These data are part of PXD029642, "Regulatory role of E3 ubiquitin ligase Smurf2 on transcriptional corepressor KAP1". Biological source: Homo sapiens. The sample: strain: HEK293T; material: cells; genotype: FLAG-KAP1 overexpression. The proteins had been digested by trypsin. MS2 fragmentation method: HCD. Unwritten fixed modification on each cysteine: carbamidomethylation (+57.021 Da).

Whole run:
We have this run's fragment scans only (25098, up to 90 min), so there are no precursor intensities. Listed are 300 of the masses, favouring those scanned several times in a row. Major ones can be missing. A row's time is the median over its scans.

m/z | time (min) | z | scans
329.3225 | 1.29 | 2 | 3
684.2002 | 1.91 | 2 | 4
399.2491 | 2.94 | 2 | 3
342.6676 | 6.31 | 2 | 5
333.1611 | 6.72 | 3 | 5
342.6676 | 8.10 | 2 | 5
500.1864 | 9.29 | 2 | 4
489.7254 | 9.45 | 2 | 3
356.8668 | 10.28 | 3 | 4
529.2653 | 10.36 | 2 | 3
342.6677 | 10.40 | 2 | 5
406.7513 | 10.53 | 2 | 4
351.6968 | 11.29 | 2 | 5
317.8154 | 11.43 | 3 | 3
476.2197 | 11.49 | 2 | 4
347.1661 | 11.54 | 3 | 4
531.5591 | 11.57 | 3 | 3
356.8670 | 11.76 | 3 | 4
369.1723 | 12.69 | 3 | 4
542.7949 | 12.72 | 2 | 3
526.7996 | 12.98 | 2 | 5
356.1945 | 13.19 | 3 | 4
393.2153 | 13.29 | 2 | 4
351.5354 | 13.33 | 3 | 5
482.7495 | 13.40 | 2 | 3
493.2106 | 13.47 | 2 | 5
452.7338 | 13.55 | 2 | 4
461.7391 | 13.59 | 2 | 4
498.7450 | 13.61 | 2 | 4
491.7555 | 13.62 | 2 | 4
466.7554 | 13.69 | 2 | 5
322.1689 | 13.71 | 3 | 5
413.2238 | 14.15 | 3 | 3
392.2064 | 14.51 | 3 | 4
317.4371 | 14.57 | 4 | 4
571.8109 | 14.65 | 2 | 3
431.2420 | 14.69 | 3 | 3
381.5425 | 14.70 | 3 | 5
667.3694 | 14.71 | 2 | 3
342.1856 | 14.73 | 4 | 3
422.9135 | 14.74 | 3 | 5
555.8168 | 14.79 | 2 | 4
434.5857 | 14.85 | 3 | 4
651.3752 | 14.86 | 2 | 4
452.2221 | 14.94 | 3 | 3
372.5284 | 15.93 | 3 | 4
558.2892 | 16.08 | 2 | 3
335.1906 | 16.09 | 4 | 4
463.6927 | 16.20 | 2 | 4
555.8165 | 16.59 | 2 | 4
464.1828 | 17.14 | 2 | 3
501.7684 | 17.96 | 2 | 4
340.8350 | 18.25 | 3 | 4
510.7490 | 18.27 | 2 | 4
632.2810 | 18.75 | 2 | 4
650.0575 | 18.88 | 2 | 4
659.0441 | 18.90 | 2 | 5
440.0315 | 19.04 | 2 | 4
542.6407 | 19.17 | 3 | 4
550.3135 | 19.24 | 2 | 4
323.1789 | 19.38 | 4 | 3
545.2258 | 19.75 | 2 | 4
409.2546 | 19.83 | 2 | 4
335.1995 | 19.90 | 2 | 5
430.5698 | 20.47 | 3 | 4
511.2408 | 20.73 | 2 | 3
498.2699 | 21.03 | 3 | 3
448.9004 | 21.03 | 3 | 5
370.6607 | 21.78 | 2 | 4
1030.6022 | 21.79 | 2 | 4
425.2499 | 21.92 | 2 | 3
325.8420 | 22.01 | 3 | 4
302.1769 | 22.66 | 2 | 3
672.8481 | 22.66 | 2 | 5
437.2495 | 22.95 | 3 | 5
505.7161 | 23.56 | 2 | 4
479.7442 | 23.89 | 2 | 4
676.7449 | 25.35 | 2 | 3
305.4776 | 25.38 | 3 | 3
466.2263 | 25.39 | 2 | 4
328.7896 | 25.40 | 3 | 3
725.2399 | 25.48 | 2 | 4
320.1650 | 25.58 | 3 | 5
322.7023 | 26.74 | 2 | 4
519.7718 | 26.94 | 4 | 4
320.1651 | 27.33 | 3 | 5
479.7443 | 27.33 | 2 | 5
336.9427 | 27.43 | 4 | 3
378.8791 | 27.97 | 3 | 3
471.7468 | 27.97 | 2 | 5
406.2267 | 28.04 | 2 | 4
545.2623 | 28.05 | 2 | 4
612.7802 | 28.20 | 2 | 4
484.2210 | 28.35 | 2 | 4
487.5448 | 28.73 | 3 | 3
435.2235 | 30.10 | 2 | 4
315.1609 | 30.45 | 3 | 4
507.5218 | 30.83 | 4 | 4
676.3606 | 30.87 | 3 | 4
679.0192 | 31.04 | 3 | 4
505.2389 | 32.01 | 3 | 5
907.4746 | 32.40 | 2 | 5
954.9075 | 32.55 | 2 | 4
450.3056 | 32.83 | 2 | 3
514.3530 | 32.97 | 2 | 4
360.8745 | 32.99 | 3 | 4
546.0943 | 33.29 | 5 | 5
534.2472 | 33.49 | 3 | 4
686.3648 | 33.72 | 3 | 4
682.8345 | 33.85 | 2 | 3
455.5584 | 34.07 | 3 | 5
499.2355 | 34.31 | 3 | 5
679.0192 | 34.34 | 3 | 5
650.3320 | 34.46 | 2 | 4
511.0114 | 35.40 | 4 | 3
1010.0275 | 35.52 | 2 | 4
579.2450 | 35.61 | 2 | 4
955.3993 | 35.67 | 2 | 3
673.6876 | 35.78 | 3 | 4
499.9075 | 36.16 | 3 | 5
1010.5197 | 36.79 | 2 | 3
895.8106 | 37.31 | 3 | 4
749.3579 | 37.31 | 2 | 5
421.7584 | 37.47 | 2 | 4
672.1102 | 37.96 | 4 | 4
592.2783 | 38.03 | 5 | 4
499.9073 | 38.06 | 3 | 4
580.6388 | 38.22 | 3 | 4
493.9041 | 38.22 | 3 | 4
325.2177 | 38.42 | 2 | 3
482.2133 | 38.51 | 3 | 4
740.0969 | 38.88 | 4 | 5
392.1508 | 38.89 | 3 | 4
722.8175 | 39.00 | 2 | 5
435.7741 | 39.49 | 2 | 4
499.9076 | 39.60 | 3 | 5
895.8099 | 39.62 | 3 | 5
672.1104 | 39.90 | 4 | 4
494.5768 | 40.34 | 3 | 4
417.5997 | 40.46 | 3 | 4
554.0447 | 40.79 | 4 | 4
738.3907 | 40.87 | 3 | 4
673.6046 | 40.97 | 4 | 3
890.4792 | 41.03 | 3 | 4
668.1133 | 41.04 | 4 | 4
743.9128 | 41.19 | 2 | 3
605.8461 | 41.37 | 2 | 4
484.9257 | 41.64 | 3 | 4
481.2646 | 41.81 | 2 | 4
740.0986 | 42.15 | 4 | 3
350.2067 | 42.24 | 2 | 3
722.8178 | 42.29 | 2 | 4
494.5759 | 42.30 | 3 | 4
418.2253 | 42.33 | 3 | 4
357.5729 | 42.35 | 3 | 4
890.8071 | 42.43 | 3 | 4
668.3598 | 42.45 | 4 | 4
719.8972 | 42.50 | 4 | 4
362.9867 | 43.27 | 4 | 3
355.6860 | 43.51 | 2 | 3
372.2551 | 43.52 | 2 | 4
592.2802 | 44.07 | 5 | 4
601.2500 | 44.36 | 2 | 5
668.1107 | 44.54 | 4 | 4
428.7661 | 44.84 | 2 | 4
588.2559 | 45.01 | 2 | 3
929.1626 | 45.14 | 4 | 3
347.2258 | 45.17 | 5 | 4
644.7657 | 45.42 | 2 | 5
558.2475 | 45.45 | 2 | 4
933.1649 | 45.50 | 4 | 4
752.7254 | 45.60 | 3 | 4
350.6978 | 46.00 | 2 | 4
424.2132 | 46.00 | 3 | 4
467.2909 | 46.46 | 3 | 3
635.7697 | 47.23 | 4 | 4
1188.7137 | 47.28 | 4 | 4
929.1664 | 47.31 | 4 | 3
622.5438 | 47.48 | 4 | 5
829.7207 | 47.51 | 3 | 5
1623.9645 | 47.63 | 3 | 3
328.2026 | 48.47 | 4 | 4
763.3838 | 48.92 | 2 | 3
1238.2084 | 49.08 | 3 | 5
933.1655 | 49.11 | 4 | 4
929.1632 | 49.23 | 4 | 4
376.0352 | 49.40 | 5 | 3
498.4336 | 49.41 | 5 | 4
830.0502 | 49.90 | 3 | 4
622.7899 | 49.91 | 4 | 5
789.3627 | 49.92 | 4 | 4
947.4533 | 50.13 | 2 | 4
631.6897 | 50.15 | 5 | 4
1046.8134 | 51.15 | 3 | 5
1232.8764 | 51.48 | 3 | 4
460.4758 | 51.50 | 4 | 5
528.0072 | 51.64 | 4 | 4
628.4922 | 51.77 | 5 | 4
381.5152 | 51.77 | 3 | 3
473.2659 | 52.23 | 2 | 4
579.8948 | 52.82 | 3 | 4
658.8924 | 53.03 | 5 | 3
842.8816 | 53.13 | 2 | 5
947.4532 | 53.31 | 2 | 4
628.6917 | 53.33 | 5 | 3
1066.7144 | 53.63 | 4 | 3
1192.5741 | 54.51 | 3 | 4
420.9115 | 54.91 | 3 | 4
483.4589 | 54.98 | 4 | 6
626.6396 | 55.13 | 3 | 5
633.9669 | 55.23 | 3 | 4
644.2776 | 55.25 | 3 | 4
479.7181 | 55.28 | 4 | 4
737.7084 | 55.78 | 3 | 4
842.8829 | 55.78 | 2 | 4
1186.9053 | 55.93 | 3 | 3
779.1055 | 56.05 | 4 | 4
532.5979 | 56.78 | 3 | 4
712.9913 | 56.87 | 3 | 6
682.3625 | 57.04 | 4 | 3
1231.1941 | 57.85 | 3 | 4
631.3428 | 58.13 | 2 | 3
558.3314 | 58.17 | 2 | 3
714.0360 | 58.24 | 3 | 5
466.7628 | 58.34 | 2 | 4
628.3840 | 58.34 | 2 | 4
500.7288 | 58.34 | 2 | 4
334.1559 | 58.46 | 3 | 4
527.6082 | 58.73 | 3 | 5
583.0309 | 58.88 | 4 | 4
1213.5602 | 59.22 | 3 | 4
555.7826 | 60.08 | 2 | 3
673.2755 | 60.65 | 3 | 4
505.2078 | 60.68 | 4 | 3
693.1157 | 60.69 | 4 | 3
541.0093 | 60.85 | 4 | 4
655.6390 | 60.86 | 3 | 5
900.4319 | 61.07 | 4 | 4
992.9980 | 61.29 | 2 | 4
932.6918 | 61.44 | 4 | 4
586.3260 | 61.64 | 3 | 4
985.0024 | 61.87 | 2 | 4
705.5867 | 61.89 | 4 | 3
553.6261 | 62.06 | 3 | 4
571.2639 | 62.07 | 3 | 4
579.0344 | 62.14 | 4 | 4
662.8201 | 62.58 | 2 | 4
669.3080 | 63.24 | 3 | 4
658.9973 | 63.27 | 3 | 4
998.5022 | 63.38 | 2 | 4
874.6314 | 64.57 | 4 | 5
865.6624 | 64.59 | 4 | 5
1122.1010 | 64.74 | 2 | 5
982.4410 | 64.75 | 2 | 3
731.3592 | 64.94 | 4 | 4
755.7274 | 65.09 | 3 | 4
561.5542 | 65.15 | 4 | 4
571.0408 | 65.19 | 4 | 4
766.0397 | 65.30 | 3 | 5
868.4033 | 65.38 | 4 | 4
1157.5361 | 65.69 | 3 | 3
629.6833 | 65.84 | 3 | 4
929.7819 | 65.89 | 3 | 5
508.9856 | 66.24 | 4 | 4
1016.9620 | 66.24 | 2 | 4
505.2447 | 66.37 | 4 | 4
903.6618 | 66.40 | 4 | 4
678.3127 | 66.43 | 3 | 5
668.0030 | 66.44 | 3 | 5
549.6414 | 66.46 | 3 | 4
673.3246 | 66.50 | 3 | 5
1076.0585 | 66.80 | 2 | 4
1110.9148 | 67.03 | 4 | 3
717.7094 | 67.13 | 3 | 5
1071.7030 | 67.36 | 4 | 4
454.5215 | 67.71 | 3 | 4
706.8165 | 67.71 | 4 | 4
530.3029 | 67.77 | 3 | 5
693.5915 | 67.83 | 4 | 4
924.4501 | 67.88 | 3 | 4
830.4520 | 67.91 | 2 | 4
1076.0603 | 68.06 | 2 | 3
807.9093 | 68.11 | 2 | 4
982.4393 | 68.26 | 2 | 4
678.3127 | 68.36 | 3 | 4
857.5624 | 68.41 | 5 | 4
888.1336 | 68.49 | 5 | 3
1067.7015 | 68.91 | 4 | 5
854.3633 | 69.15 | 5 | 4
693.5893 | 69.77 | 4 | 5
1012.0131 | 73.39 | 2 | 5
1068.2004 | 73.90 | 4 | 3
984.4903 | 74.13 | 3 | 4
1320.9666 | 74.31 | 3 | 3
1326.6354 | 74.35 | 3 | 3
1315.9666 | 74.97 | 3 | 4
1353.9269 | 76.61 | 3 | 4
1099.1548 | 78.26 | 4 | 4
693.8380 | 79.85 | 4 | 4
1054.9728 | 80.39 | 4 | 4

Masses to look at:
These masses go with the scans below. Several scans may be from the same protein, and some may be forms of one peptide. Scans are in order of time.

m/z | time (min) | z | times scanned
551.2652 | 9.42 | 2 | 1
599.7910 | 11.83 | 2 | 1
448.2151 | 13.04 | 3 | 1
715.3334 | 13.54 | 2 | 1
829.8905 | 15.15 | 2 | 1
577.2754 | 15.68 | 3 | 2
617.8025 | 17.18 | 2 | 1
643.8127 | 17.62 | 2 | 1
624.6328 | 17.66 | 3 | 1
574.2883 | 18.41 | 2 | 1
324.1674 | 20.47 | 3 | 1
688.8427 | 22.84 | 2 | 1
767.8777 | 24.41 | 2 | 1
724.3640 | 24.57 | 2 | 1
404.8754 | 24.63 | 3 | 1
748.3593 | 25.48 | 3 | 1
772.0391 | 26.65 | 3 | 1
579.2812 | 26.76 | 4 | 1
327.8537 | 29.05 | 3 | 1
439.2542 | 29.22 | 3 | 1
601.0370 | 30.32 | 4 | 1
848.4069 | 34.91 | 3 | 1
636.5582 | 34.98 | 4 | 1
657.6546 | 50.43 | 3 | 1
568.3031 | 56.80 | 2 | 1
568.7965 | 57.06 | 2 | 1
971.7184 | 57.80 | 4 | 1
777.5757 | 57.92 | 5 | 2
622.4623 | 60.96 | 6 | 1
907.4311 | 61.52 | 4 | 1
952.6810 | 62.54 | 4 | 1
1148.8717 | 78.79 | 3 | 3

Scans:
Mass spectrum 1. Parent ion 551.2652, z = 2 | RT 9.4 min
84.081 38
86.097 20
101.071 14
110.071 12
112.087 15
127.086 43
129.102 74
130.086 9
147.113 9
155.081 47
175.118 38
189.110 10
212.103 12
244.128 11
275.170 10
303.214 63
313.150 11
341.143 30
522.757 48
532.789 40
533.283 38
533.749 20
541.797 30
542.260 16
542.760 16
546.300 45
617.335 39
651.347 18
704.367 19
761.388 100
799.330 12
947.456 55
Top hit: GPGEGSAGGEKR
Estimated probability: 99%
Annotation:
761.388 y8+
303.214 y2+
947.456 y10+
522.757 y11++
155.081 b2+
546.300 y5+
127.086 a2+
617.335 y6+
84.081 immonium K-NH3
175.118 y1+
341.143 b4+
704.367 y7+
542.760 parent-H2O++ isotope
542.260 parent-H2O++
112.087 immonium R-NH3
212.103 b3+
313.150 a4+

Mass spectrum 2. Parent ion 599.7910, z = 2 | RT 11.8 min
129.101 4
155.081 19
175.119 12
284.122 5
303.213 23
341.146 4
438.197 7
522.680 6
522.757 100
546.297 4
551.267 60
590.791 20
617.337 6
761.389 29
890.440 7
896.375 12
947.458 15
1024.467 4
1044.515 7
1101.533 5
Compared with scan 1, this peptide measures about 97.05 Da heavier. Recurring here: scan 1's y1+, y2+, y5+, y6+, y8+, y10+ and y11++. Shifted by that mass: that scan's b4+ to 438.197 (b5+ here).
Top hit: PGPGEGSAGGEKR
Estimated probability: 99%
Annotation:
522.757 y11++
551.267 y12++
761.389 y8+
303.213 y2+
590.791 parent-H2O++
155.081 b2+
947.458 y10+
175.119 y1+
896.375 b11+
1044.515 y11+
890.440 y9+
438.197 b5+
617.337 y6+
284.122 internal PGE
1101.533 y12+
1024.467 b12+
546.297 y5+
341.146 internal GPGE

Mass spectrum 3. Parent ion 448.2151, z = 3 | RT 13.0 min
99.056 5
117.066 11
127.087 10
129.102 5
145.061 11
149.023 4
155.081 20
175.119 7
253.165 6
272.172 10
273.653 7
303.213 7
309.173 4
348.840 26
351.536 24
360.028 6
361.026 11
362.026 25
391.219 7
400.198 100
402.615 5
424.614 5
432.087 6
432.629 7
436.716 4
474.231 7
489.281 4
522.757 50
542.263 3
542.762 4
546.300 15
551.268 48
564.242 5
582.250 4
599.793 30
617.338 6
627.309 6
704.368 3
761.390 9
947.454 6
Compared with scan 2, the neutral mass is about 144.06 Da heavier. Recurring here: scan 2's y1+, y2+, y5+, y6+, y8+, y10+, y11++ and y12++. Moved by the same mass: that scan's b5+ to 582.250 (b7+ here).
Top hit: GSPGPGEGSAGGEKR
Estimated probability: 99%
Annotation:
400.198 y13+++
522.757 y11++
551.268 y12++
599.793 y13++
155.081 internal PG
546.300 y5+
145.061 b2+
117.066 a2+
127.087 internal PG-CO
761.390 y8+
175.119 y1+
303.213 y2+
474.231 y10++
273.653 y5++
617.338 y6+
947.454 y10+
564.242 b7-H2O+
436.716 y9-H2O++
582.250 b7+
489.281 y4+
309.173 y6++
542.762 y12-H2O++ isotope
542.263 y12-H2O++
704.368 y7+

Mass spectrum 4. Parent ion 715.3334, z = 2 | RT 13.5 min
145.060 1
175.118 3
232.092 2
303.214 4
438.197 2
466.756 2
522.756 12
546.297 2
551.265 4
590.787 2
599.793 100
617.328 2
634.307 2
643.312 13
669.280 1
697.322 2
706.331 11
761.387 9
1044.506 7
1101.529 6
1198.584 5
Relative to scan 3, this peptide measures about 87.03 Da heavier. Shared peaks include that scan's y1+, y2+, y5+, y6+, y8+, y11++, y12++ and y13++. Shifted by that mass: scan 3's b2+ to 232.092 (b3+ here), b7+ to 669.280 (b8+ here).
Top hit: SGSPGPGEGSAGGEKR
Estimated probability: 99%
Annotation:
599.793 y13++
643.312 y14++
522.756 y11++
706.331 parent-H2O++
761.387 y8+
1044.506 y11+
1101.529 y12+
1198.584 y13+
303.214 y2+
551.265 y12++
175.118 y1+
590.787 y13-H2O++
546.297 y5+
634.307 y14-H2O++
438.197 internal PGPGE
617.328 y6+
232.092 b3+
669.280 b8+
145.060 b2+

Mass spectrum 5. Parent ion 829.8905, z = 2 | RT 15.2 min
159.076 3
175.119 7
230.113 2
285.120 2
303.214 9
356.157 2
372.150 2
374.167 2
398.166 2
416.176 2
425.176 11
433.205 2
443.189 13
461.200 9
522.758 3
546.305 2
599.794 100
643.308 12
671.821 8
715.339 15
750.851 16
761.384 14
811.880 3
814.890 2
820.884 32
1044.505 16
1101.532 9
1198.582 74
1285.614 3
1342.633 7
Against scan 4, this peptide measures about 229.11 Da heavier. Shared peaks include that scan's y5+, y8+, y11+, y11++, y12+, y13+, y13++ and y14++. Shifted by that mass: that scan's b2+ to 374.167 (b5+ here), b3+ to 461.200 (b6+ here).
Top hit: SAASGSPGPGEGSAGGEKR
Estimated probability: 99%
Annotation:
599.794 y13++
1198.582 y13+
820.884 parent-H2O++
750.851 y17++
1044.505 y11+
715.339 y16++
761.384 y8+
443.189 b6-H2O+
643.308 y14++
461.200 b6+
1101.532 y12+
303.214 y2+
671.821 y15++
175.119 y1+
1342.633 y15+
522.758 y11++
159.076 b2+
1285.614 y14+
230.113 b3+
374.167 b5+
546.305 y5+
356.157 b5-H2O+
433.205 a6+

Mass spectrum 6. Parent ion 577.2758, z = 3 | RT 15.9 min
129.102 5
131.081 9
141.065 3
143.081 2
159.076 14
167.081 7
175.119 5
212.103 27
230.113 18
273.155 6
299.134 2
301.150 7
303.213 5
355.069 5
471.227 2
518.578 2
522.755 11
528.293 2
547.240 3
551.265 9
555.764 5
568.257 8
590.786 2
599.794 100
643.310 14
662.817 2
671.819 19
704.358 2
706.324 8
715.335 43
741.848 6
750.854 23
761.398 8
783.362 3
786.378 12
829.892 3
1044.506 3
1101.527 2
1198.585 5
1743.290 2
Against scan 5, this peptide measures about 71.04 Da heavier. Recurring here: scan 5's y11++, y12+, y13+, y13++, y14++, y15++, y16++ and y17++. Moved by the same mass: that scan's b2+ to 230.113 (b3+ here), b3+ to 301.150 (b4+ here).
Top hit: ASAASGSPGPGEGSAGGEKR
Estimated probability: 99%
Annotation:
599.794 y13++
715.335 y16++
212.103 b3-H2O+
750.854 y17++
671.819 y15++
230.113 b3+
643.310 y14++
159.076 b2+
786.378 y18++
522.755 y11++
551.265 y12++
131.081 a2+
706.324 y16-H2O++
301.150 b4+
741.848 y17-H2O++
273.155 a4+
303.213 y2+
175.119 y1+
1198.585 y13+
141.065 b2-H2O+
783.362 b10+
1044.506 y11+
829.892 y19++
299.134 internal GSPG
1101.527 y12+
590.786 y13-H2O++
143.081 internal AA
528.293 y5-H2O+
662.817 y15-H2O++

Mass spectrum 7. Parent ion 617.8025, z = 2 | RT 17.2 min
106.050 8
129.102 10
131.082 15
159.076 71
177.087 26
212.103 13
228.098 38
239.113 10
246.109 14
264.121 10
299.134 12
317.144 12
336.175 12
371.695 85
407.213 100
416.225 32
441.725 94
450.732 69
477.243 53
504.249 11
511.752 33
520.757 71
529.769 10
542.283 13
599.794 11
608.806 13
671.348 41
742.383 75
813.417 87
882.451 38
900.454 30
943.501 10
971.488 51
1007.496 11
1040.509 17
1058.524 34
Top hit: RSTAPSAAASASAS
Estimated probability: 99%
Annotation:
407.213 b9++
441.725 b10-H2O++
813.417 b9+
371.695 b8++
742.383 b8+
520.757 b12-H2O++
159.076 y2-H2O+
450.732 b10++
477.243 b11-H2O++
971.488 b11+
671.348 b7+
882.451 b10-H2O+
1058.524 b12+
416.225 b4+
900.454 b10+
177.087 y2+
1040.509 b12-H2O+
246.109 y3-H2O+
608.806 parent-H2O++
317.144 y4-H2O+
336.175 b7++
529.769 b12++
943.501 a11+
264.121 y3+
106.050 y1+

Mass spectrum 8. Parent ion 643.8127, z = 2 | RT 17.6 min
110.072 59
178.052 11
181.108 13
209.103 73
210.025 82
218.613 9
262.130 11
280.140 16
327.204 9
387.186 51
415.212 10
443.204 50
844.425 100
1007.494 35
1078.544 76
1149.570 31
Top hit: HAAYPAQAQSSR
Estimated probability: 90%
Annotation:
844.425 y8+
1078.544 y10+
209.103 b2+
110.072 immonium H
443.204 b4+
1007.494 y9+
1149.570 y11+
280.140 b3+
181.108 a2+
262.130 b3-H2O+
415.212 a4+

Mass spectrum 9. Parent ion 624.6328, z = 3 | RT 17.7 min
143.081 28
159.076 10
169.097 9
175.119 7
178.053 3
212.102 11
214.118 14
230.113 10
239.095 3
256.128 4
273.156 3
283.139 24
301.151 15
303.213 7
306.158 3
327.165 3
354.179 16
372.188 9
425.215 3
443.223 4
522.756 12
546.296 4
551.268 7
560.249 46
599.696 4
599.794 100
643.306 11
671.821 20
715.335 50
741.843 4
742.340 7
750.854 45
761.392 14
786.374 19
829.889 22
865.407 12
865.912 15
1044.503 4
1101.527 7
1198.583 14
Compared with scan 6, the neutral mass is about 142.07 Da heavier. Shared peaks include that scan's y13+, y13++, y14++, y15++, y16++, y17++, y18++ and y19++. Moved by the same mass: scan 6's b2+ to 301.151 (b4+ here), b3+ to 372.188 (b5+ here), b4+ to 443.223 (b6+ here).
Top hit: AAASAASGSPGPGEGSAGGEKR
Estimated probability: 99%
Annotation:
599.794 y13++
715.335 y16++
750.854 y17++
143.081 b2+
283.139 b4-H2O+
829.889 y19++
671.821 y15++
786.374 y18++
354.179 b5-H2O+
301.151 b4+
865.912 y20++ isotope
761.392 y8+
1198.583 y13+
214.118 b3+
522.756 y11++
865.407 y20++
212.102 internal GPG
643.306 y14++
159.076 internal AS
230.113 internal AAS
372.188 b5+
175.119 y1+
303.213 y2+
1101.527 y12+
551.268 y12++
742.340 y17-NH3++
741.843 y17-H2O++
546.296 y5+
1044.503 y11+
443.223 b6+
425.215 b6-H2O+
273.156 a4+

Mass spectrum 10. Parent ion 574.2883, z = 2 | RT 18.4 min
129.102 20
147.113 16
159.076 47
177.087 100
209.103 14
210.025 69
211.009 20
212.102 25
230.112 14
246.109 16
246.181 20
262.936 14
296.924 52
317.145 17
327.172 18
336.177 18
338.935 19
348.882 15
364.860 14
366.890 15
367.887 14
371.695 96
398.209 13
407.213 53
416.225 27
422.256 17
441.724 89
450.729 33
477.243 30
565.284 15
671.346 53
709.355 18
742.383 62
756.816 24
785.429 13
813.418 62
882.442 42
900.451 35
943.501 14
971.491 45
Relative to scan 7, this peptide measures about 87.03 Da lighter. Recurring here: that scan's b7++, b8+, b8++, b9+, b9++, b10+, b10++ and b11+. Moved by the same mass: scan 7's y3+ to 177.087 (y2+ here).
Top hit: RSTAPSAAASASA
Estimated probability: 99%
Annotation:
177.087 y2+
371.695 b8++
441.724 b10-H2O++
813.418 b9+
742.383 b8+
407.213 b9++
671.346 b7+
159.076 y2-H2O+
971.491 b11+
882.442 b10-H2O+
900.451 b10+
450.729 b10++
477.243 b11-H2O++
416.225 b4+
336.177 b7++
317.145 y4-H2O+
246.109 internal SAS
565.284 parent-H2O++
230.112 y3-H2O+
785.429 a9+

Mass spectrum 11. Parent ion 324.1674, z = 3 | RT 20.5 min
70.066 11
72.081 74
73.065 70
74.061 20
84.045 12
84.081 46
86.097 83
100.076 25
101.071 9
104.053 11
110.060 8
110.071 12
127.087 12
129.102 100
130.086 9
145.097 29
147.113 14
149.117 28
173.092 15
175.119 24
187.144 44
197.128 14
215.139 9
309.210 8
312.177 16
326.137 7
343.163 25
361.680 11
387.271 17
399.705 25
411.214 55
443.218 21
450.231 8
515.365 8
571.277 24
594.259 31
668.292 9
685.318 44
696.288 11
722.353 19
Top hit: ATLNQMHR
Estimated probability: 99%
Annotation:
86.097 immonium L/I
685.318 y5+
145.097 a2+
399.705 y6++
343.163 y5++
571.277 y4+
175.119 y1+
443.218 y3+
74.061 immonium T
312.177 y2+
173.092 b2+
84.045 immonium Q-NH3
110.071 immonium H
104.053 immonium M
668.292 y5-NH3+
101.071 immonium Q
450.231 y7++

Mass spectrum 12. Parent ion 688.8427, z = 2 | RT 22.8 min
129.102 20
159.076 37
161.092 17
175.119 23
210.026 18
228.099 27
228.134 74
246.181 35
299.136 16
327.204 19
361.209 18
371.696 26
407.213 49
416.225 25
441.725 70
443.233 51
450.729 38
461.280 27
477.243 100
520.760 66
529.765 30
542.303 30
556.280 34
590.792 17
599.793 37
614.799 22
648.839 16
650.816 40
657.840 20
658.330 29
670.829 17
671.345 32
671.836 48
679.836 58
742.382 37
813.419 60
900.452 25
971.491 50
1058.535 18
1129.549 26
Compared with scan 7, this peptide measures about 142.08 Da heavier. Shared peaks include that scan's b8+, b8++, b9+, b9++, b10+, b10++, b11+ and b12++.
Top hit: RSTAPSAAASASASAA
Estimated probability: 99%
Annotation:
477.243 b11-H2O++
441.725 b10-H2O++
520.760 b12-H2O++
813.419 b9+
679.836 parent-H2O++
971.491 b11+
407.213 b9++
450.729 b10++
599.793 b14-H2O++
742.382 b8+
159.076 internal SA
556.280 b13-H2O++
671.345 b7+
529.765 b12++
1129.549 b13+
371.696 b8++
900.452 b10+
416.225 b4+
161.092 y2+

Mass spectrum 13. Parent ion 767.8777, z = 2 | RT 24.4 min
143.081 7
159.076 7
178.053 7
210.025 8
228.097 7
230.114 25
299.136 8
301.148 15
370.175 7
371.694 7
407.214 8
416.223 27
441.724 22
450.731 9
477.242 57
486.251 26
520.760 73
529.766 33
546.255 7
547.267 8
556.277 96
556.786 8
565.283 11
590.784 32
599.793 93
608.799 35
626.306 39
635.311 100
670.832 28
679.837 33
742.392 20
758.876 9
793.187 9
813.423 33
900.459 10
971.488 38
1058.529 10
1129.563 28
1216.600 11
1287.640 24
Against scan 12, this peptide measures about 158.07 Da heavier. Recurring here: scan 12's b8+, b9+, b9++, b10+, b10++, b11+, b12++ and b13+.
Top hit: RSTAPSAAASASASAAAS
Estimated probability: 99%
Annotation:
635.311 y8+
556.277 b13-H2O++
599.793 b14-H2O++
520.760 b12-H2O++
477.242 b11-H2O++
971.488 b11+
608.799 b14++
813.423 b9+
529.766 b12++
679.837 b16++
670.832 b16-H2O++
1129.563 b13+
416.223 b4+
486.251 b11++
230.114 y3-H2O+
1287.640 b15+
441.724 b10-H2O++
742.392 b8+
301.148 y4-H2O+
565.283 b13++
1216.600 b14+
1058.529 b12+
900.459 b10+
450.731 b10++
758.876 parent-H2O++
407.214 b9++
159.076 y2-H2O+
546.255 y7-H2O+
143.081 internal AA

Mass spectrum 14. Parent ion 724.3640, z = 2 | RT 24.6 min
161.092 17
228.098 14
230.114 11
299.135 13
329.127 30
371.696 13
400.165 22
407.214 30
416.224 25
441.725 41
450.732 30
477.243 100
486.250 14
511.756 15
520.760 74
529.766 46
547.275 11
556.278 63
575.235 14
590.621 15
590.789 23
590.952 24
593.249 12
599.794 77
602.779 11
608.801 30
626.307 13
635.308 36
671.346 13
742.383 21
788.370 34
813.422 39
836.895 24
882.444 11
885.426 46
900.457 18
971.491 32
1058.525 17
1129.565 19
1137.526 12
Relative to scan 12, the neutral mass is about 71.04 Da heavier. Shared peaks include scan 12's b9+, b9++, b10+, b10++, b11+, b12++, b13+ and y2+.
Top hit: RSTAPSAAASASASAAA
Estimated probability: 99%
Annotation:
477.243 b11-H2O++
599.794 b14-H2O++
520.760 b12-H2O++
556.278 b13-H2O++
529.766 b12++
441.725 b10-H2O++
813.422 b9+
635.308 y8+
971.491 b11+
407.214 b9++
450.732 b10++
608.801 b14++
416.224 b4+
742.383 b8+
1129.565 b13+
900.457 b10+
1058.525 b12+
161.092 y2+
486.250 b11++
671.346 b7+
371.696 b8++
882.444 b10-H2O+
230.114 internal SAA

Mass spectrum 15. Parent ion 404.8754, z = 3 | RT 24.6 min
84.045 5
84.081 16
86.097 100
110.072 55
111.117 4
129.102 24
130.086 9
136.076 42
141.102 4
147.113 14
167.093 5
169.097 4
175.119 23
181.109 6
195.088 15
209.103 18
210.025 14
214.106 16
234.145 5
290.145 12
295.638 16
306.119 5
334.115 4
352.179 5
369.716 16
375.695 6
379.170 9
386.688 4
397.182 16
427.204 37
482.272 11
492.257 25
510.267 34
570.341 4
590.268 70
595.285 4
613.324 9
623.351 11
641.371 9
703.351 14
Top hit: HATSLIYHDR
Estimated probability: 99%
Annotation:
86.097 immonium L/I
590.268 y4+
110.072 immonium H
136.076 immonium Y
427.204 y3+
510.267 b5+
492.257 b5-H2O+
175.119 y1+
209.103 b2+
397.182 b4+
295.638 y4++
214.106 y3++
703.351 y5+
290.145 y2+
623.351 b6+
482.272 a5+
379.170 b4-H2O+
181.109 a2+
352.179 y5++

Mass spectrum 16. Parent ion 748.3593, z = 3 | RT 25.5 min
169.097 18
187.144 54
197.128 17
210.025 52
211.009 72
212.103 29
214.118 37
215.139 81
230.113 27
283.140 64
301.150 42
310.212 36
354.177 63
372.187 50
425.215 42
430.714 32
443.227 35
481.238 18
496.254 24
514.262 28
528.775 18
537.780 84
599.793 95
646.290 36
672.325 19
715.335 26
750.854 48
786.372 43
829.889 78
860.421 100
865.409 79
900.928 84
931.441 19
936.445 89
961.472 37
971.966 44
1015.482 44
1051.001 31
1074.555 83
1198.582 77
Against scan 9, this peptide measures about 371.18 Da heavier. Recurring here: that scan's b6+, y13+, y13++, y16++, y17++, y18++, y19++ and y20++. Shifted by that mass: scan 9's b2+ to 514.262 (b7+ here).
Top hit: AAASAAAASAASGSPGPGEGSAGGEKR
Estimated probability: 90%
Annotation:
599.793 y13++
936.445 y22++
900.928 y21++
865.409 y20++
829.889 y19++
1198.582 y13+
283.140 b4-H2O+
354.177 b5-H2O+
372.187 b5+
750.854 y17++
971.966 y23++
1015.482 y24++
786.372 y18++
301.150 b4+
425.215 b6-H2O+
214.118 b3+
443.227 b6+
1051.001 y25++
212.103 internal GPG
514.262 b7+
230.113 internal AAS
715.335 y16++
496.254 b7-H2O+
672.325 b9+

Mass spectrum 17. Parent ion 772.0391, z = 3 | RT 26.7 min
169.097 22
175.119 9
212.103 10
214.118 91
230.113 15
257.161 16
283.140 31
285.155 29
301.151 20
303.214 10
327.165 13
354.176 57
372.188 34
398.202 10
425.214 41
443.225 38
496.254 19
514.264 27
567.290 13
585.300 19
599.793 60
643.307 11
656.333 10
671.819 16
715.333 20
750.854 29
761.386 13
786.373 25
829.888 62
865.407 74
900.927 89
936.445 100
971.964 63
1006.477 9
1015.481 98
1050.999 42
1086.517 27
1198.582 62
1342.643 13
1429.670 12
Against scan 16, the neutral mass is about 71.04 Da heavier. The peaks in common include scan 16's y18++, y19++, y20++, y21++, y22++, y23++, y24++ and y25++. Shifted by that mass: scan 16's b4+ to 372.188 (b5+ here), b5+ to 443.225 (b6+ here), b6+ to 514.264 (b7+ here), b7+ to 585.300 (b8+ here).
Top hit: AAAASAAAASAASGSPGPGEGSAGGEKR
Estimated probability: 99%
Annotation:
936.445 y22++
1015.481 y24++
214.118 b3+
900.927 y21++
865.407 y20++
971.964 y23++
1198.582 y13+
829.888 y19++
599.793 y13++
354.176 b5-H2O+
1050.999 y25++
425.214 b6-H2O+
443.225 b6+
372.188 b5+
750.854 y17++
285.155 b4+
1086.517 y26++
514.264 b7+
786.373 y18++
301.151 internal AAAS
715.333 y16++
585.300 b8+
496.254 b7-H2O+
671.819 y15++
257.161 a4+
230.113 internal AAS
1342.643 y15+
567.290 b8-H2O+
761.386 y8+
1429.670 y16+
643.307 y14++
212.103 internal GPG
656.333 b9+
303.214 y2+
175.119 y1+
1006.477 y24-H2O++

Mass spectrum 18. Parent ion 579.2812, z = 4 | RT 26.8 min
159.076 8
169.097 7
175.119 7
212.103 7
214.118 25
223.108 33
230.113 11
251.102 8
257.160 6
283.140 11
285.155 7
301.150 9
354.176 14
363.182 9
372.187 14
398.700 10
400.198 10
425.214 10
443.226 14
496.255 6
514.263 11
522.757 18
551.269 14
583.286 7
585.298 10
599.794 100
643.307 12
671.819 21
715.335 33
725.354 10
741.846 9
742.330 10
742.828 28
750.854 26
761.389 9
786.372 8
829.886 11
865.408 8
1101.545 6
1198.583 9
Same neutral mass as scan 17, at another charge and at about the same time. The peaks in common include that scan's y13++, y14++, y15++, y16++, y17++, y18++, y19++ and y20++.
Top hit: AAAASAAAASAASGSPGPGEGSAGGEKR
Estimated probability: 99%
Annotation:
599.794 y13++
715.335 y16++
750.854 y17++
214.118 b3+
671.819 y15++
522.757 y11++
372.187 b5+
354.176 b5-H2O+
443.226 b6+
551.269 y12++
643.307 y14++
514.263 b7+
829.886 y19++
230.113 internal AAS
400.198 y13+++
725.354 b10-H2O+
425.214 b6-H2O+
585.298 b8+
301.150 internal AAAS
741.846 y17-H2O++
761.389 y8+
1198.583 y13+
159.076 internal AS
786.372 y18++
865.408 y20++
285.155 b4+
212.103 internal GPG
175.119 y1+
496.255 b7-H2O+
257.160 a4+

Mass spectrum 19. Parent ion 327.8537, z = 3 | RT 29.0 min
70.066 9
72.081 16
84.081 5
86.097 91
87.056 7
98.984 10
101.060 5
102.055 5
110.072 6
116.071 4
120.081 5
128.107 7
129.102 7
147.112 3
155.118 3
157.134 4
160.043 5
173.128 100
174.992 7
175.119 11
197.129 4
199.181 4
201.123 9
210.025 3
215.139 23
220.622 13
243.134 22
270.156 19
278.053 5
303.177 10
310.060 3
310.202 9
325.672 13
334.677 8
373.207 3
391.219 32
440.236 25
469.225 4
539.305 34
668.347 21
Top hit: SILEVHQR
Estimated probability: 99%
Annotation:
173.128 a2+
86.097 immonium L/I
539.305 y4+
391.219 y6++
440.236 y3+
215.139 internal LE-CO
243.134 internal LE
668.347 y5+
270.156 y4++
72.081 immonium V
220.622 y3++
325.672 y5-H2O++
175.119 y1+
303.177 y2+
201.123 b2+
334.677 y5++
110.072 immonium H
102.055 immonium E

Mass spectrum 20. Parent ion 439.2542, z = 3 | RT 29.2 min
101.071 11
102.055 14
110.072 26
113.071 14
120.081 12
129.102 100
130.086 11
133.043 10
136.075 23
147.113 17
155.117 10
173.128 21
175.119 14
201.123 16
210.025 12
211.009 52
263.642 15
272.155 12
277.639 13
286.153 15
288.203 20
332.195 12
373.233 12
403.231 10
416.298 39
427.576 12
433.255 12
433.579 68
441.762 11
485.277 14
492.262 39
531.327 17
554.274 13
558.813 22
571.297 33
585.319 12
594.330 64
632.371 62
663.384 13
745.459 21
Top hit: KAFSHLTDLRK
Estimated probability: 99%
Annotation:
129.102 y1-H2O+
433.579 parent-NH3+++
594.330 y10++
632.371 y5+
416.298 y3+
571.297 b5+
110.072 immonium H
558.813 y9++
745.459 y6+
531.327 y4+
147.113 y1+
286.153 b5++
485.277 y8++
554.274 b5-NH3+
277.639 b5-NH3++
120.081 immonium F
373.233 y6++
585.319 b10++
433.255 parent-H2O+++
441.762 y7++
130.086 y1-NH3+

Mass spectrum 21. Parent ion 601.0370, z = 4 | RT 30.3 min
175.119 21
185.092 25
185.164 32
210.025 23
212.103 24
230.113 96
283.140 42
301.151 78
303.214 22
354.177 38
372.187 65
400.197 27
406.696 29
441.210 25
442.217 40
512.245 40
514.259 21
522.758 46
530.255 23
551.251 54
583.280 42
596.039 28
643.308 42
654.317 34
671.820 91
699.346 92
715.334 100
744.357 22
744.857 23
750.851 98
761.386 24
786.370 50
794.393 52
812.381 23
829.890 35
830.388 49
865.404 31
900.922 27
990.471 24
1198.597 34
Against scan 18, this peptide measures about 87.02 Da heavier. Shared peaks include scan 18's y13+++, y14++, y15++, y16++, y17++, y18++, y19++ and y20++. Moved by the same mass: scan 18's b3+ to 301.151 (b4+ here), b4+ to 372.187 (b5+ here), b6+ to 530.255 (b7+ here).
Top hit: SAAAASAAAASAASGSPGPGEGSAGGEKR
Estimated probability: 99%
Annotation:
715.334 y16++
750.851 y17++
230.113 b3+
671.820 y15++
301.151 b4+
372.187 b5+
786.370 y18++
830.388 b11+
522.758 y11++
643.308 y14++
583.280 b8-H2O+
283.140 b4-H2O+
512.245 b7-H2O+
354.177 b5-H2O+
829.890 y19++
654.317 b9-H2O+
865.404 y20++
900.922 y21++
400.197 y13+++
441.210 b6-H2O+
185.092 internal SP
761.386 y8+
212.103 b3-H2O+
812.381 b11-H2O+
530.255 b7+
303.214 y2+
744.357 y8-NH3+
175.119 y1+

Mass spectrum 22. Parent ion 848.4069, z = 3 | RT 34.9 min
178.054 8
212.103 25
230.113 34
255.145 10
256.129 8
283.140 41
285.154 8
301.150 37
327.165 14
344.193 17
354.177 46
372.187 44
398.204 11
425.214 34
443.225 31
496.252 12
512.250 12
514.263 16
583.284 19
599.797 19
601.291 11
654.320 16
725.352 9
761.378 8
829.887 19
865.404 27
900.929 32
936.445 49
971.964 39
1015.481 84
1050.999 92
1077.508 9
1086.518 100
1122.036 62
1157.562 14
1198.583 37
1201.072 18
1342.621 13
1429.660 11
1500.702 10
Compared with scan 21, the neutral mass is about 142.08 Da heavier. Shared peaks include that scan's y19++, y20++ and y21++. Shifted by that mass: scan 21's b3+ to 372.187 (b5+ here), b4+ to 443.225 (b6+ here), b5+ to 514.263 (b7+ here).
Top hit: AASAAAASAAAASAASGSPGPGEGSAGGEKR
Estimated probability: 99%
Annotation:
1086.518 y26++
1050.999 y25++
1015.481 y24++
1122.036 y27++
936.445 y22++
354.177 b5-H2O+
372.187 b5+
283.140 b4-H2O+
971.964 y23++
1198.583 y13+
301.150 b4+
230.113 b3+
425.214 b6-H2O+
900.929 y21++
443.225 b6+
865.404 y20++
212.103 b3-H2O+
599.797 y13++
583.284 b8-H2O+
829.887 y19++
1201.072 y29++
344.193 a5+
514.263 b7+
654.320 b9-H2O+
1157.562 y28++
1342.621 y15+
496.252 b7-H2O+
1429.660 y16+
601.291 b8+
1500.702 y17+
1077.508 y26-H2O++
725.352 b10-H2O+
285.154 internal AAAA

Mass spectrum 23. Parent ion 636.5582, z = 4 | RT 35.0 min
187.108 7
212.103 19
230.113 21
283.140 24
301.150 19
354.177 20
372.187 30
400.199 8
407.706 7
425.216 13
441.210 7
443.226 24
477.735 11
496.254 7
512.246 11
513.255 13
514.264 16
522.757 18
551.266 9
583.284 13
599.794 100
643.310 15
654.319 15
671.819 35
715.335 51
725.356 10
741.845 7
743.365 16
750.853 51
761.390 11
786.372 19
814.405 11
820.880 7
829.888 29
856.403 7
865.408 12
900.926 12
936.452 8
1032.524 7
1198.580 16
The same neutral mass as scan 22, in a different charge state and at about the same time. Shared peaks include scan 22's b6+, b7+, y13+, y13++, y19++, y20++, y21++ and y22++.
Top hit: AASAAAASAAAASAASGSPGPGEGSAGGEKR
Estimated probability: 99%
Annotation:
599.794 y13++
715.335 y16++
750.853 y17++
671.819 y15++
372.187 b5+
829.888 y19++
283.140 b4-H2O+
443.226 b6+
230.113 b3+
354.177 b5-H2O+
786.372 y18++
212.103 b3-H2O+
301.150 b4+
522.757 y11++
514.264 b7+
743.365 b10+
1198.580 y13+
654.319 b9-H2O+
643.310 y14++
425.216 b6-H2O+
583.284 b8-H2O+
865.408 y20++
900.926 y21++
814.405 b11+
761.390 y8+
725.356 b10-H2O+
551.266 y12++
936.452 y22++
400.199 y13+++
820.880 y19-H2O++
741.845 y17-H2O++
856.403 y20-H2O++
496.254 b7-H2O+

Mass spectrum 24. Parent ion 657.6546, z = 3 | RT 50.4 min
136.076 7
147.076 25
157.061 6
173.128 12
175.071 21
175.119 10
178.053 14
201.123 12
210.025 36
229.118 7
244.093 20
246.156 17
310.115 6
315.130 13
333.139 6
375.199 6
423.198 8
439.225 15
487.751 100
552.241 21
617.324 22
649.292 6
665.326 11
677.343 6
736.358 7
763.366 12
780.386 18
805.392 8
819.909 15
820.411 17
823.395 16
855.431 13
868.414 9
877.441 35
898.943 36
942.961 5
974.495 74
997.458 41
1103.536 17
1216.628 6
Top hit: SSSALGDHLEPPYEIEAR
Estimated probability: 99%
Annotation:
487.751 y8++
974.495 y8+
997.458 b10+
898.943 y16++
877.441 y7+
147.076 a2+
617.324 y5+
175.071 b2+
244.093 b3-H2O+
780.386 y6+
246.156 y2+
820.411 y14++ isotope
1103.536 y9+
439.225 y7++
819.909 y14++
315.130 b4-H2O+
855.431 y15++
763.366 y13++
175.119 y1+
868.414 b9+
423.198 internal LGDH
136.076 immonium Y
375.199 y3+
1216.628 y10+
677.343 y11++
157.061 b2-H2O+
333.139 b4+
310.115 internal GDH

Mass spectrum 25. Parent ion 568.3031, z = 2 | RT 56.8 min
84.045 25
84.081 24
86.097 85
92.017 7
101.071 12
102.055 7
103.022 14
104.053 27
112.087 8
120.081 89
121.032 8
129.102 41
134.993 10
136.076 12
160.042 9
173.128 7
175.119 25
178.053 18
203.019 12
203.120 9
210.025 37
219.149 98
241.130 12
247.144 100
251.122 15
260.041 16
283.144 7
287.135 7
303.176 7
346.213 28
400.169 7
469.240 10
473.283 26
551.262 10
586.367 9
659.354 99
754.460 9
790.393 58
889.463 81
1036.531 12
Top hit: VFVMPNGMLK
Estimated probability: 90%
Annotation:
247.144 b2+
659.354 y6+
219.149 a2+
120.081 immonium F
86.097 immonium L/I
889.463 y8+
790.393 y7+
129.102 y1-H2O+
346.213 b3+
104.053 immonium M
84.081 immonium K-NH3
1036.531 y9+

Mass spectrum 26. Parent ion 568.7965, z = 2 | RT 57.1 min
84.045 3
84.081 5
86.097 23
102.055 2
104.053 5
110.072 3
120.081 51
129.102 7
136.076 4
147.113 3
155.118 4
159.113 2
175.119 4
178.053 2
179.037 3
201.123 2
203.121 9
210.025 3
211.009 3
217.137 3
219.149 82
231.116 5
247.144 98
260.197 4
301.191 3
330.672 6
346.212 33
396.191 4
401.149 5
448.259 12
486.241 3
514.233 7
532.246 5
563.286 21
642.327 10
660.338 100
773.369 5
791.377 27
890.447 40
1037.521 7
Relative to scan 25, this peptide measures about 0.99 Da heavier. Recurring here: that scan's b2+ and b3+. Shifted by that mass: scan 25's y6+ to 660.338, y7+ to 791.377, y8+ to 890.447, y9+ to 1037.521.
Top hit: VFVMPN[Deamidated]GMLK
Estimated probability: 99%
Annotation:
660.338 y6+
247.144 b2+
219.149 a2+
120.081 immonium F
890.447 y8+
346.212 b3+
791.377 y7+
86.097 immonium L/I
563.286 y5+
448.259 y4+
203.121 internal VM-CO
514.233 internal PN[Deamidated]GML
129.102 y1-H2O+
1037.521 y9+
330.672 y6++
84.081 immonium K-NH3
104.053 immonium M
401.149 internal MPN[Deamidated]G
231.116 internal VM
396.191 y7++
260.197 y2+
147.113 y1+

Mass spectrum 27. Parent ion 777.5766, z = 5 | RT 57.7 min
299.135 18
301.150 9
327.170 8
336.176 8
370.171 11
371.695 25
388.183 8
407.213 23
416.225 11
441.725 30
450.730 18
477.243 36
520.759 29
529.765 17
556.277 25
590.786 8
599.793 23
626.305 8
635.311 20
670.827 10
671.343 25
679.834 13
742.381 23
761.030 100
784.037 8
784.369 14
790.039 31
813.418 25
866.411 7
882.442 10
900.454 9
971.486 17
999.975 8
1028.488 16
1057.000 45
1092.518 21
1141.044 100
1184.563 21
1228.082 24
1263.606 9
Against scan 13, this peptide measures about 2349.11 Da heavier. Recurring here: scan 13's b8+, b9+, b9++, b10+, b10++, b11+, b12++ and b16++.
Top hit: RSTAPSAAASASASAAASSPAGGGAEALELLEHCGVCRER
Estimated probability: 90%
Annotation:
1141.044 y21++
761.030 y21+++
1057.000 y19++
477.243 b11-H2O++
790.039 y22+++
441.725 b10-H2O++
520.759 b12-H2O++
813.418 b9+
371.695 b8++
556.277 b13-H2O++
671.343 b7+
1228.082 y23++
407.213 b9++
599.793 b14-H2O++
742.381 b8+
1092.518 y20++
1184.563 y22++
635.311 b15-H2O++
450.730 b10++
971.486 b11+
529.765 b12++
1028.488 y18++
679.834 b16++
416.225 b4+
670.827 b16-H2O++
882.442 b10-H2O+
1263.606 y24++
900.454 b10+
301.150 internal SAAA
327.170 b7-H2O++
336.176 b7++
999.975 y17++
866.411 y25+++

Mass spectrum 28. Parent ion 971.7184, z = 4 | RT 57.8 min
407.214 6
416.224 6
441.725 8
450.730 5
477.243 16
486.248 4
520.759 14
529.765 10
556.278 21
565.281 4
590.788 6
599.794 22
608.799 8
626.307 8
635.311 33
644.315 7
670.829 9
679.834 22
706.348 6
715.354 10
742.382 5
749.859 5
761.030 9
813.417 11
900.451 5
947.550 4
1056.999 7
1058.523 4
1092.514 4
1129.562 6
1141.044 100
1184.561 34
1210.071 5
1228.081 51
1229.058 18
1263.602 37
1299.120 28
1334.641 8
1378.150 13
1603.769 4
Same neutral mass as scan 27, in a different charge state and at about the same time. Shared peaks include scan 27's b16++, y19++, y20++, y21++, y21+++, y22++, y23++ and y24++.
Top hit: RSTAPSAAASASASAAASSPAGGGAEALELLEHCGVCRER
Estimated probability: 90%
Annotation:
1141.044 y21++
1228.081 y23++
1263.602 y24++
1184.561 y22++
635.311 b15-H2O++
1299.120 y25++
679.834 b16++
599.794 b14-H2O++
556.278 b13-H2O++
477.243 b11-H2O++
520.759 b12-H2O++
1378.150 y27++
813.417 b9+
715.354 b17++
529.765 b12++
670.829 b16-H2O++
761.030 y21+++
608.799 b14++
441.725 b10-H2O++
1334.641 y26++
1056.999 y19++
644.315 b15++
706.348 b17-H2O++
1129.562 b13+
416.224 b4+
407.214 b9++
749.859 b18-H2O++
742.382 b8+
900.451 b10+
450.730 b10++
565.281 b13++
1058.523 b12+
1092.514 y20++
1603.769 b19+
486.248 b11++

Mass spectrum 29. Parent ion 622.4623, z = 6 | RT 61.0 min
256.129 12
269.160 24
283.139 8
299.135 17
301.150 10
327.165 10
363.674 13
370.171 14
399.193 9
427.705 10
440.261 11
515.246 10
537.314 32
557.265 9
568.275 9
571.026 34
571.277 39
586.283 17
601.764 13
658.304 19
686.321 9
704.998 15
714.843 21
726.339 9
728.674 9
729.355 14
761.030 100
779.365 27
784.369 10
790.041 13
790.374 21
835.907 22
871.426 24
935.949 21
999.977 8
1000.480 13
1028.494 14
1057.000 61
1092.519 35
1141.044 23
Top hit: STAPSAAASASASAAASSPAGGGAEALELLEHCGVCRER with an M+2 precursor
Estimated probability: 90%
Annotation:
761.030 y21+++
1057.000 y19++
1092.519 y20++
779.365 y12++
871.426 y14++
1141.044 y21++
835.907 y13++
714.843 y11++
790.374 y22+++ isotope
935.949 y15++
658.304 y10++
586.283 b7+
704.998 y19+++
1028.494 y18++
790.041 y22+++
1000.480 y17++ isotope
601.764 y9++
256.129 internal APS
301.150 internal SAAA
327.165 internal APSA
515.246 b6+
568.275 b7-H2O+
726.339 b9-H2O+
728.674 y20+++
283.139 internal PAGG
999.977 y17++

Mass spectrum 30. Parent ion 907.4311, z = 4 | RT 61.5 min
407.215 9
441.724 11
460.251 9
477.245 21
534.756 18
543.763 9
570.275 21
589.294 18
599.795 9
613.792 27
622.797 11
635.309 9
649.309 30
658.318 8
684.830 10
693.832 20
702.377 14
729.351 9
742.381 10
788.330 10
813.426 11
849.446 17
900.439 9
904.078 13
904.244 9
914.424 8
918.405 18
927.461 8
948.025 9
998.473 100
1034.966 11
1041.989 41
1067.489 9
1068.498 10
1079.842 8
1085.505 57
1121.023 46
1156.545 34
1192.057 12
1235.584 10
Top hit: RSTAPSAAASAS[Formyl]ASAAASSPAGGGAEALELLEHCGVCR
Estimated probability: 20%
Next best: RSTAPSAAAS[Formyl]ASASAAASSPAGGGAEALELLEHCGVCR (prob. 15%)
The doubt is over which residue is modified.
Annotation (best match):
998.473 y19++
1085.505 y21++
1121.023 y22++
1041.989 y20++
1156.545 y23++
649.309 b15-H2O++
613.792 b14-H2O++
570.275 b13-H2O++
477.245 b11-H2O++
693.832 b16++
534.756 b12-H2O++
1192.057 y24++
813.426 b9+
441.724 b10-H2O++
622.797 b14++
742.381 b8+
1235.584 y25++
1068.498 b12-H2O+
684.830 b16-H2O++
788.330 y6+
729.351 b17++
543.763 b12++
407.215 b9++
914.424 y17++
658.318 b15++

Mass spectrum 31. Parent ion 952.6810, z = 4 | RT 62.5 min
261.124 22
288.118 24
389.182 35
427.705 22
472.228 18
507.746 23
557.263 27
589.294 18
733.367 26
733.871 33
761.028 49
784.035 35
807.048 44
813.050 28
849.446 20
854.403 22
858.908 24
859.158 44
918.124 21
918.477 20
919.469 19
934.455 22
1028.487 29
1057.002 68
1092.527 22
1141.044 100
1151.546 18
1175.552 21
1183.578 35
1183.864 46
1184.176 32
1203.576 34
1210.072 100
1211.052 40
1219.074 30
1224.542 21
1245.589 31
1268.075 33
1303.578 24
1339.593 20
Relative to scan 28, the neutral mass is about 76.15 Da lighter. Recurring here: that scan's y19++, y20++, y21++ and y21+++.
Top hit: STAPSAAASASASAAASS[Phospho]PAGGGAEALELLEHCGVCRER
Estimated probability: 60%
Annotation:
1141.044 y21++
1057.002 y19++
761.028 y21+++
1219.074 y23-H3PO4++
1028.487 y18++
1303.578 y24++
1092.527 y20++
1175.552 y22-H3PO4++
1224.542 y22++

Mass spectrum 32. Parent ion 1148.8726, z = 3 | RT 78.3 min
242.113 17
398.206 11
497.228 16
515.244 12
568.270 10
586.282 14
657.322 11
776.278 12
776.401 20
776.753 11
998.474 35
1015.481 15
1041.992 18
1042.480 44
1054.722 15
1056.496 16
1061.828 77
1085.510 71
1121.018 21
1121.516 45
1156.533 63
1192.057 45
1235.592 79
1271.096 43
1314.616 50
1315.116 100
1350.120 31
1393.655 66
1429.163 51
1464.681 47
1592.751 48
Top hit: no reliable match

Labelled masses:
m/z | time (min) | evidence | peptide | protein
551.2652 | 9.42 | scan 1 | GPGEGSAGGEKR | TRIM28
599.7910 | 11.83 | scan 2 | PGPGEGSAGGEKR | TRIM28
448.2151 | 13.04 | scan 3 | GSPGPGEGSAGGEKR | TRIM28
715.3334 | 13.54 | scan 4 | SGSPGPGEGSAGGEKR | TRIM28
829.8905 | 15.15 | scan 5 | SAASGSPGPGEGSAGGEKR | TRIM28
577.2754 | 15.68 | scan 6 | ASAASGSPGPGEGSAGGEKR | TRIM28
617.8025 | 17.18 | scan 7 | RSTAPSAAASASAS | TRIM28
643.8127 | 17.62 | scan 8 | HAAYPAQAQSSR | ZNF445
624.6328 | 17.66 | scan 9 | AAASAASGSPGPGEGSAGGEKR | TRIM28
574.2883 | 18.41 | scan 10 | RSTAPSAAASASA | TRIM28
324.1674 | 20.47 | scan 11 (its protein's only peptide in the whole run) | ATLNQMHR | MRPS12 (rests on one peptide)
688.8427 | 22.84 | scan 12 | RSTAPSAAASASASAA | TRIM28
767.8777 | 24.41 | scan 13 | RSTAPSAAASASASAAAS | TRIM28
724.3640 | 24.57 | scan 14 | RSTAPSAAASASASAAA | TRIM28
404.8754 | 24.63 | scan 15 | HATSLIYHDR | ZNF607
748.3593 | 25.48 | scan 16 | AAASAAAASAASGSPGPGEGSAGGEKR | TRIM28
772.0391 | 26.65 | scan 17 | AAAASAAAASAASGSPGPGEGSAGGEKR | TRIM28
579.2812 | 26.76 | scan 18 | AAAASAAAASAASGSPGPGEGSAGGEKR | TRIM28
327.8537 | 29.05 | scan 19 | SILEVHQR | ZNF607
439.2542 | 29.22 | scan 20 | KAFSHLTDLRK | ZNF607
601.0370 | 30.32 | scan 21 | SAAAASAAAASAASGSPGPGEGSAGGEKR | TRIM28
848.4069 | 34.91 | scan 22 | AASAAAASAAAASAASGSPGPGEGSAGGEKR | TRIM28
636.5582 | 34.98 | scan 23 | AASAAAASAAAASAASGSPGPGEGSAGGEKR | TRIM28
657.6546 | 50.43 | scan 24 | SSSALGDHLEPPYEIEAR | ZNF445
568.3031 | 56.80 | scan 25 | VFVMPNGMLK | PSME3
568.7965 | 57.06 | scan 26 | VFVMPN[Deamidated]GMLK | PSME3
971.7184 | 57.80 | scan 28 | RSTAPSAAASASASAAASSPAGGGAEALELLEHCGVCRER | TRIM28
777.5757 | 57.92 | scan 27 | RSTAPSAAASASASAAASSPAGGGAEALELLEHCGVCRER | TRIM28
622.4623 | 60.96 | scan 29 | STAPSAAASASASAAASSPAGGGAEALELLEHCGVCRER with an M+2 precursor | TRIM28
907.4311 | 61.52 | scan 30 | RSTAPSAAASAS[Formyl]ASAAASSPAGGGAEALELLEHCGVCR (only a guess) | TRIM28, if the peptide is right
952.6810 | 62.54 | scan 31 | STAPSAAASASASAAASS[Phospho]PAGGGAEALELLEHCGVCRER (uncertain) | TRIM28, if the peptide is right
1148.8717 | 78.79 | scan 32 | unlabelled | -

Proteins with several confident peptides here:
- Scans 1, 2, 3, 4, 5, 6, 7, 9, 10, 12, 13, 14, 16, 17, 18, 21, 22, 23, 27, 28 and 29: 18 peptides of Transcription intermediary factor 1-beta (TRIM28, Q13263). These scans cover residues 2-71 of its 835 residues. Scans 30 and 31 may belong here too.
- Scans 8 and 24: 2 peptides of Zinc finger protein 445 (ZNF445, P59923). These scans cover residues 7-18 and 175-192 of its 1031 residues.
- Scans 15, 19 and 20: 3 peptides of Zinc finger protein 607 (ZNF607, Q96SK3). These scans cover residues 149-159, 572-581 and 686-693 of its 696 residues.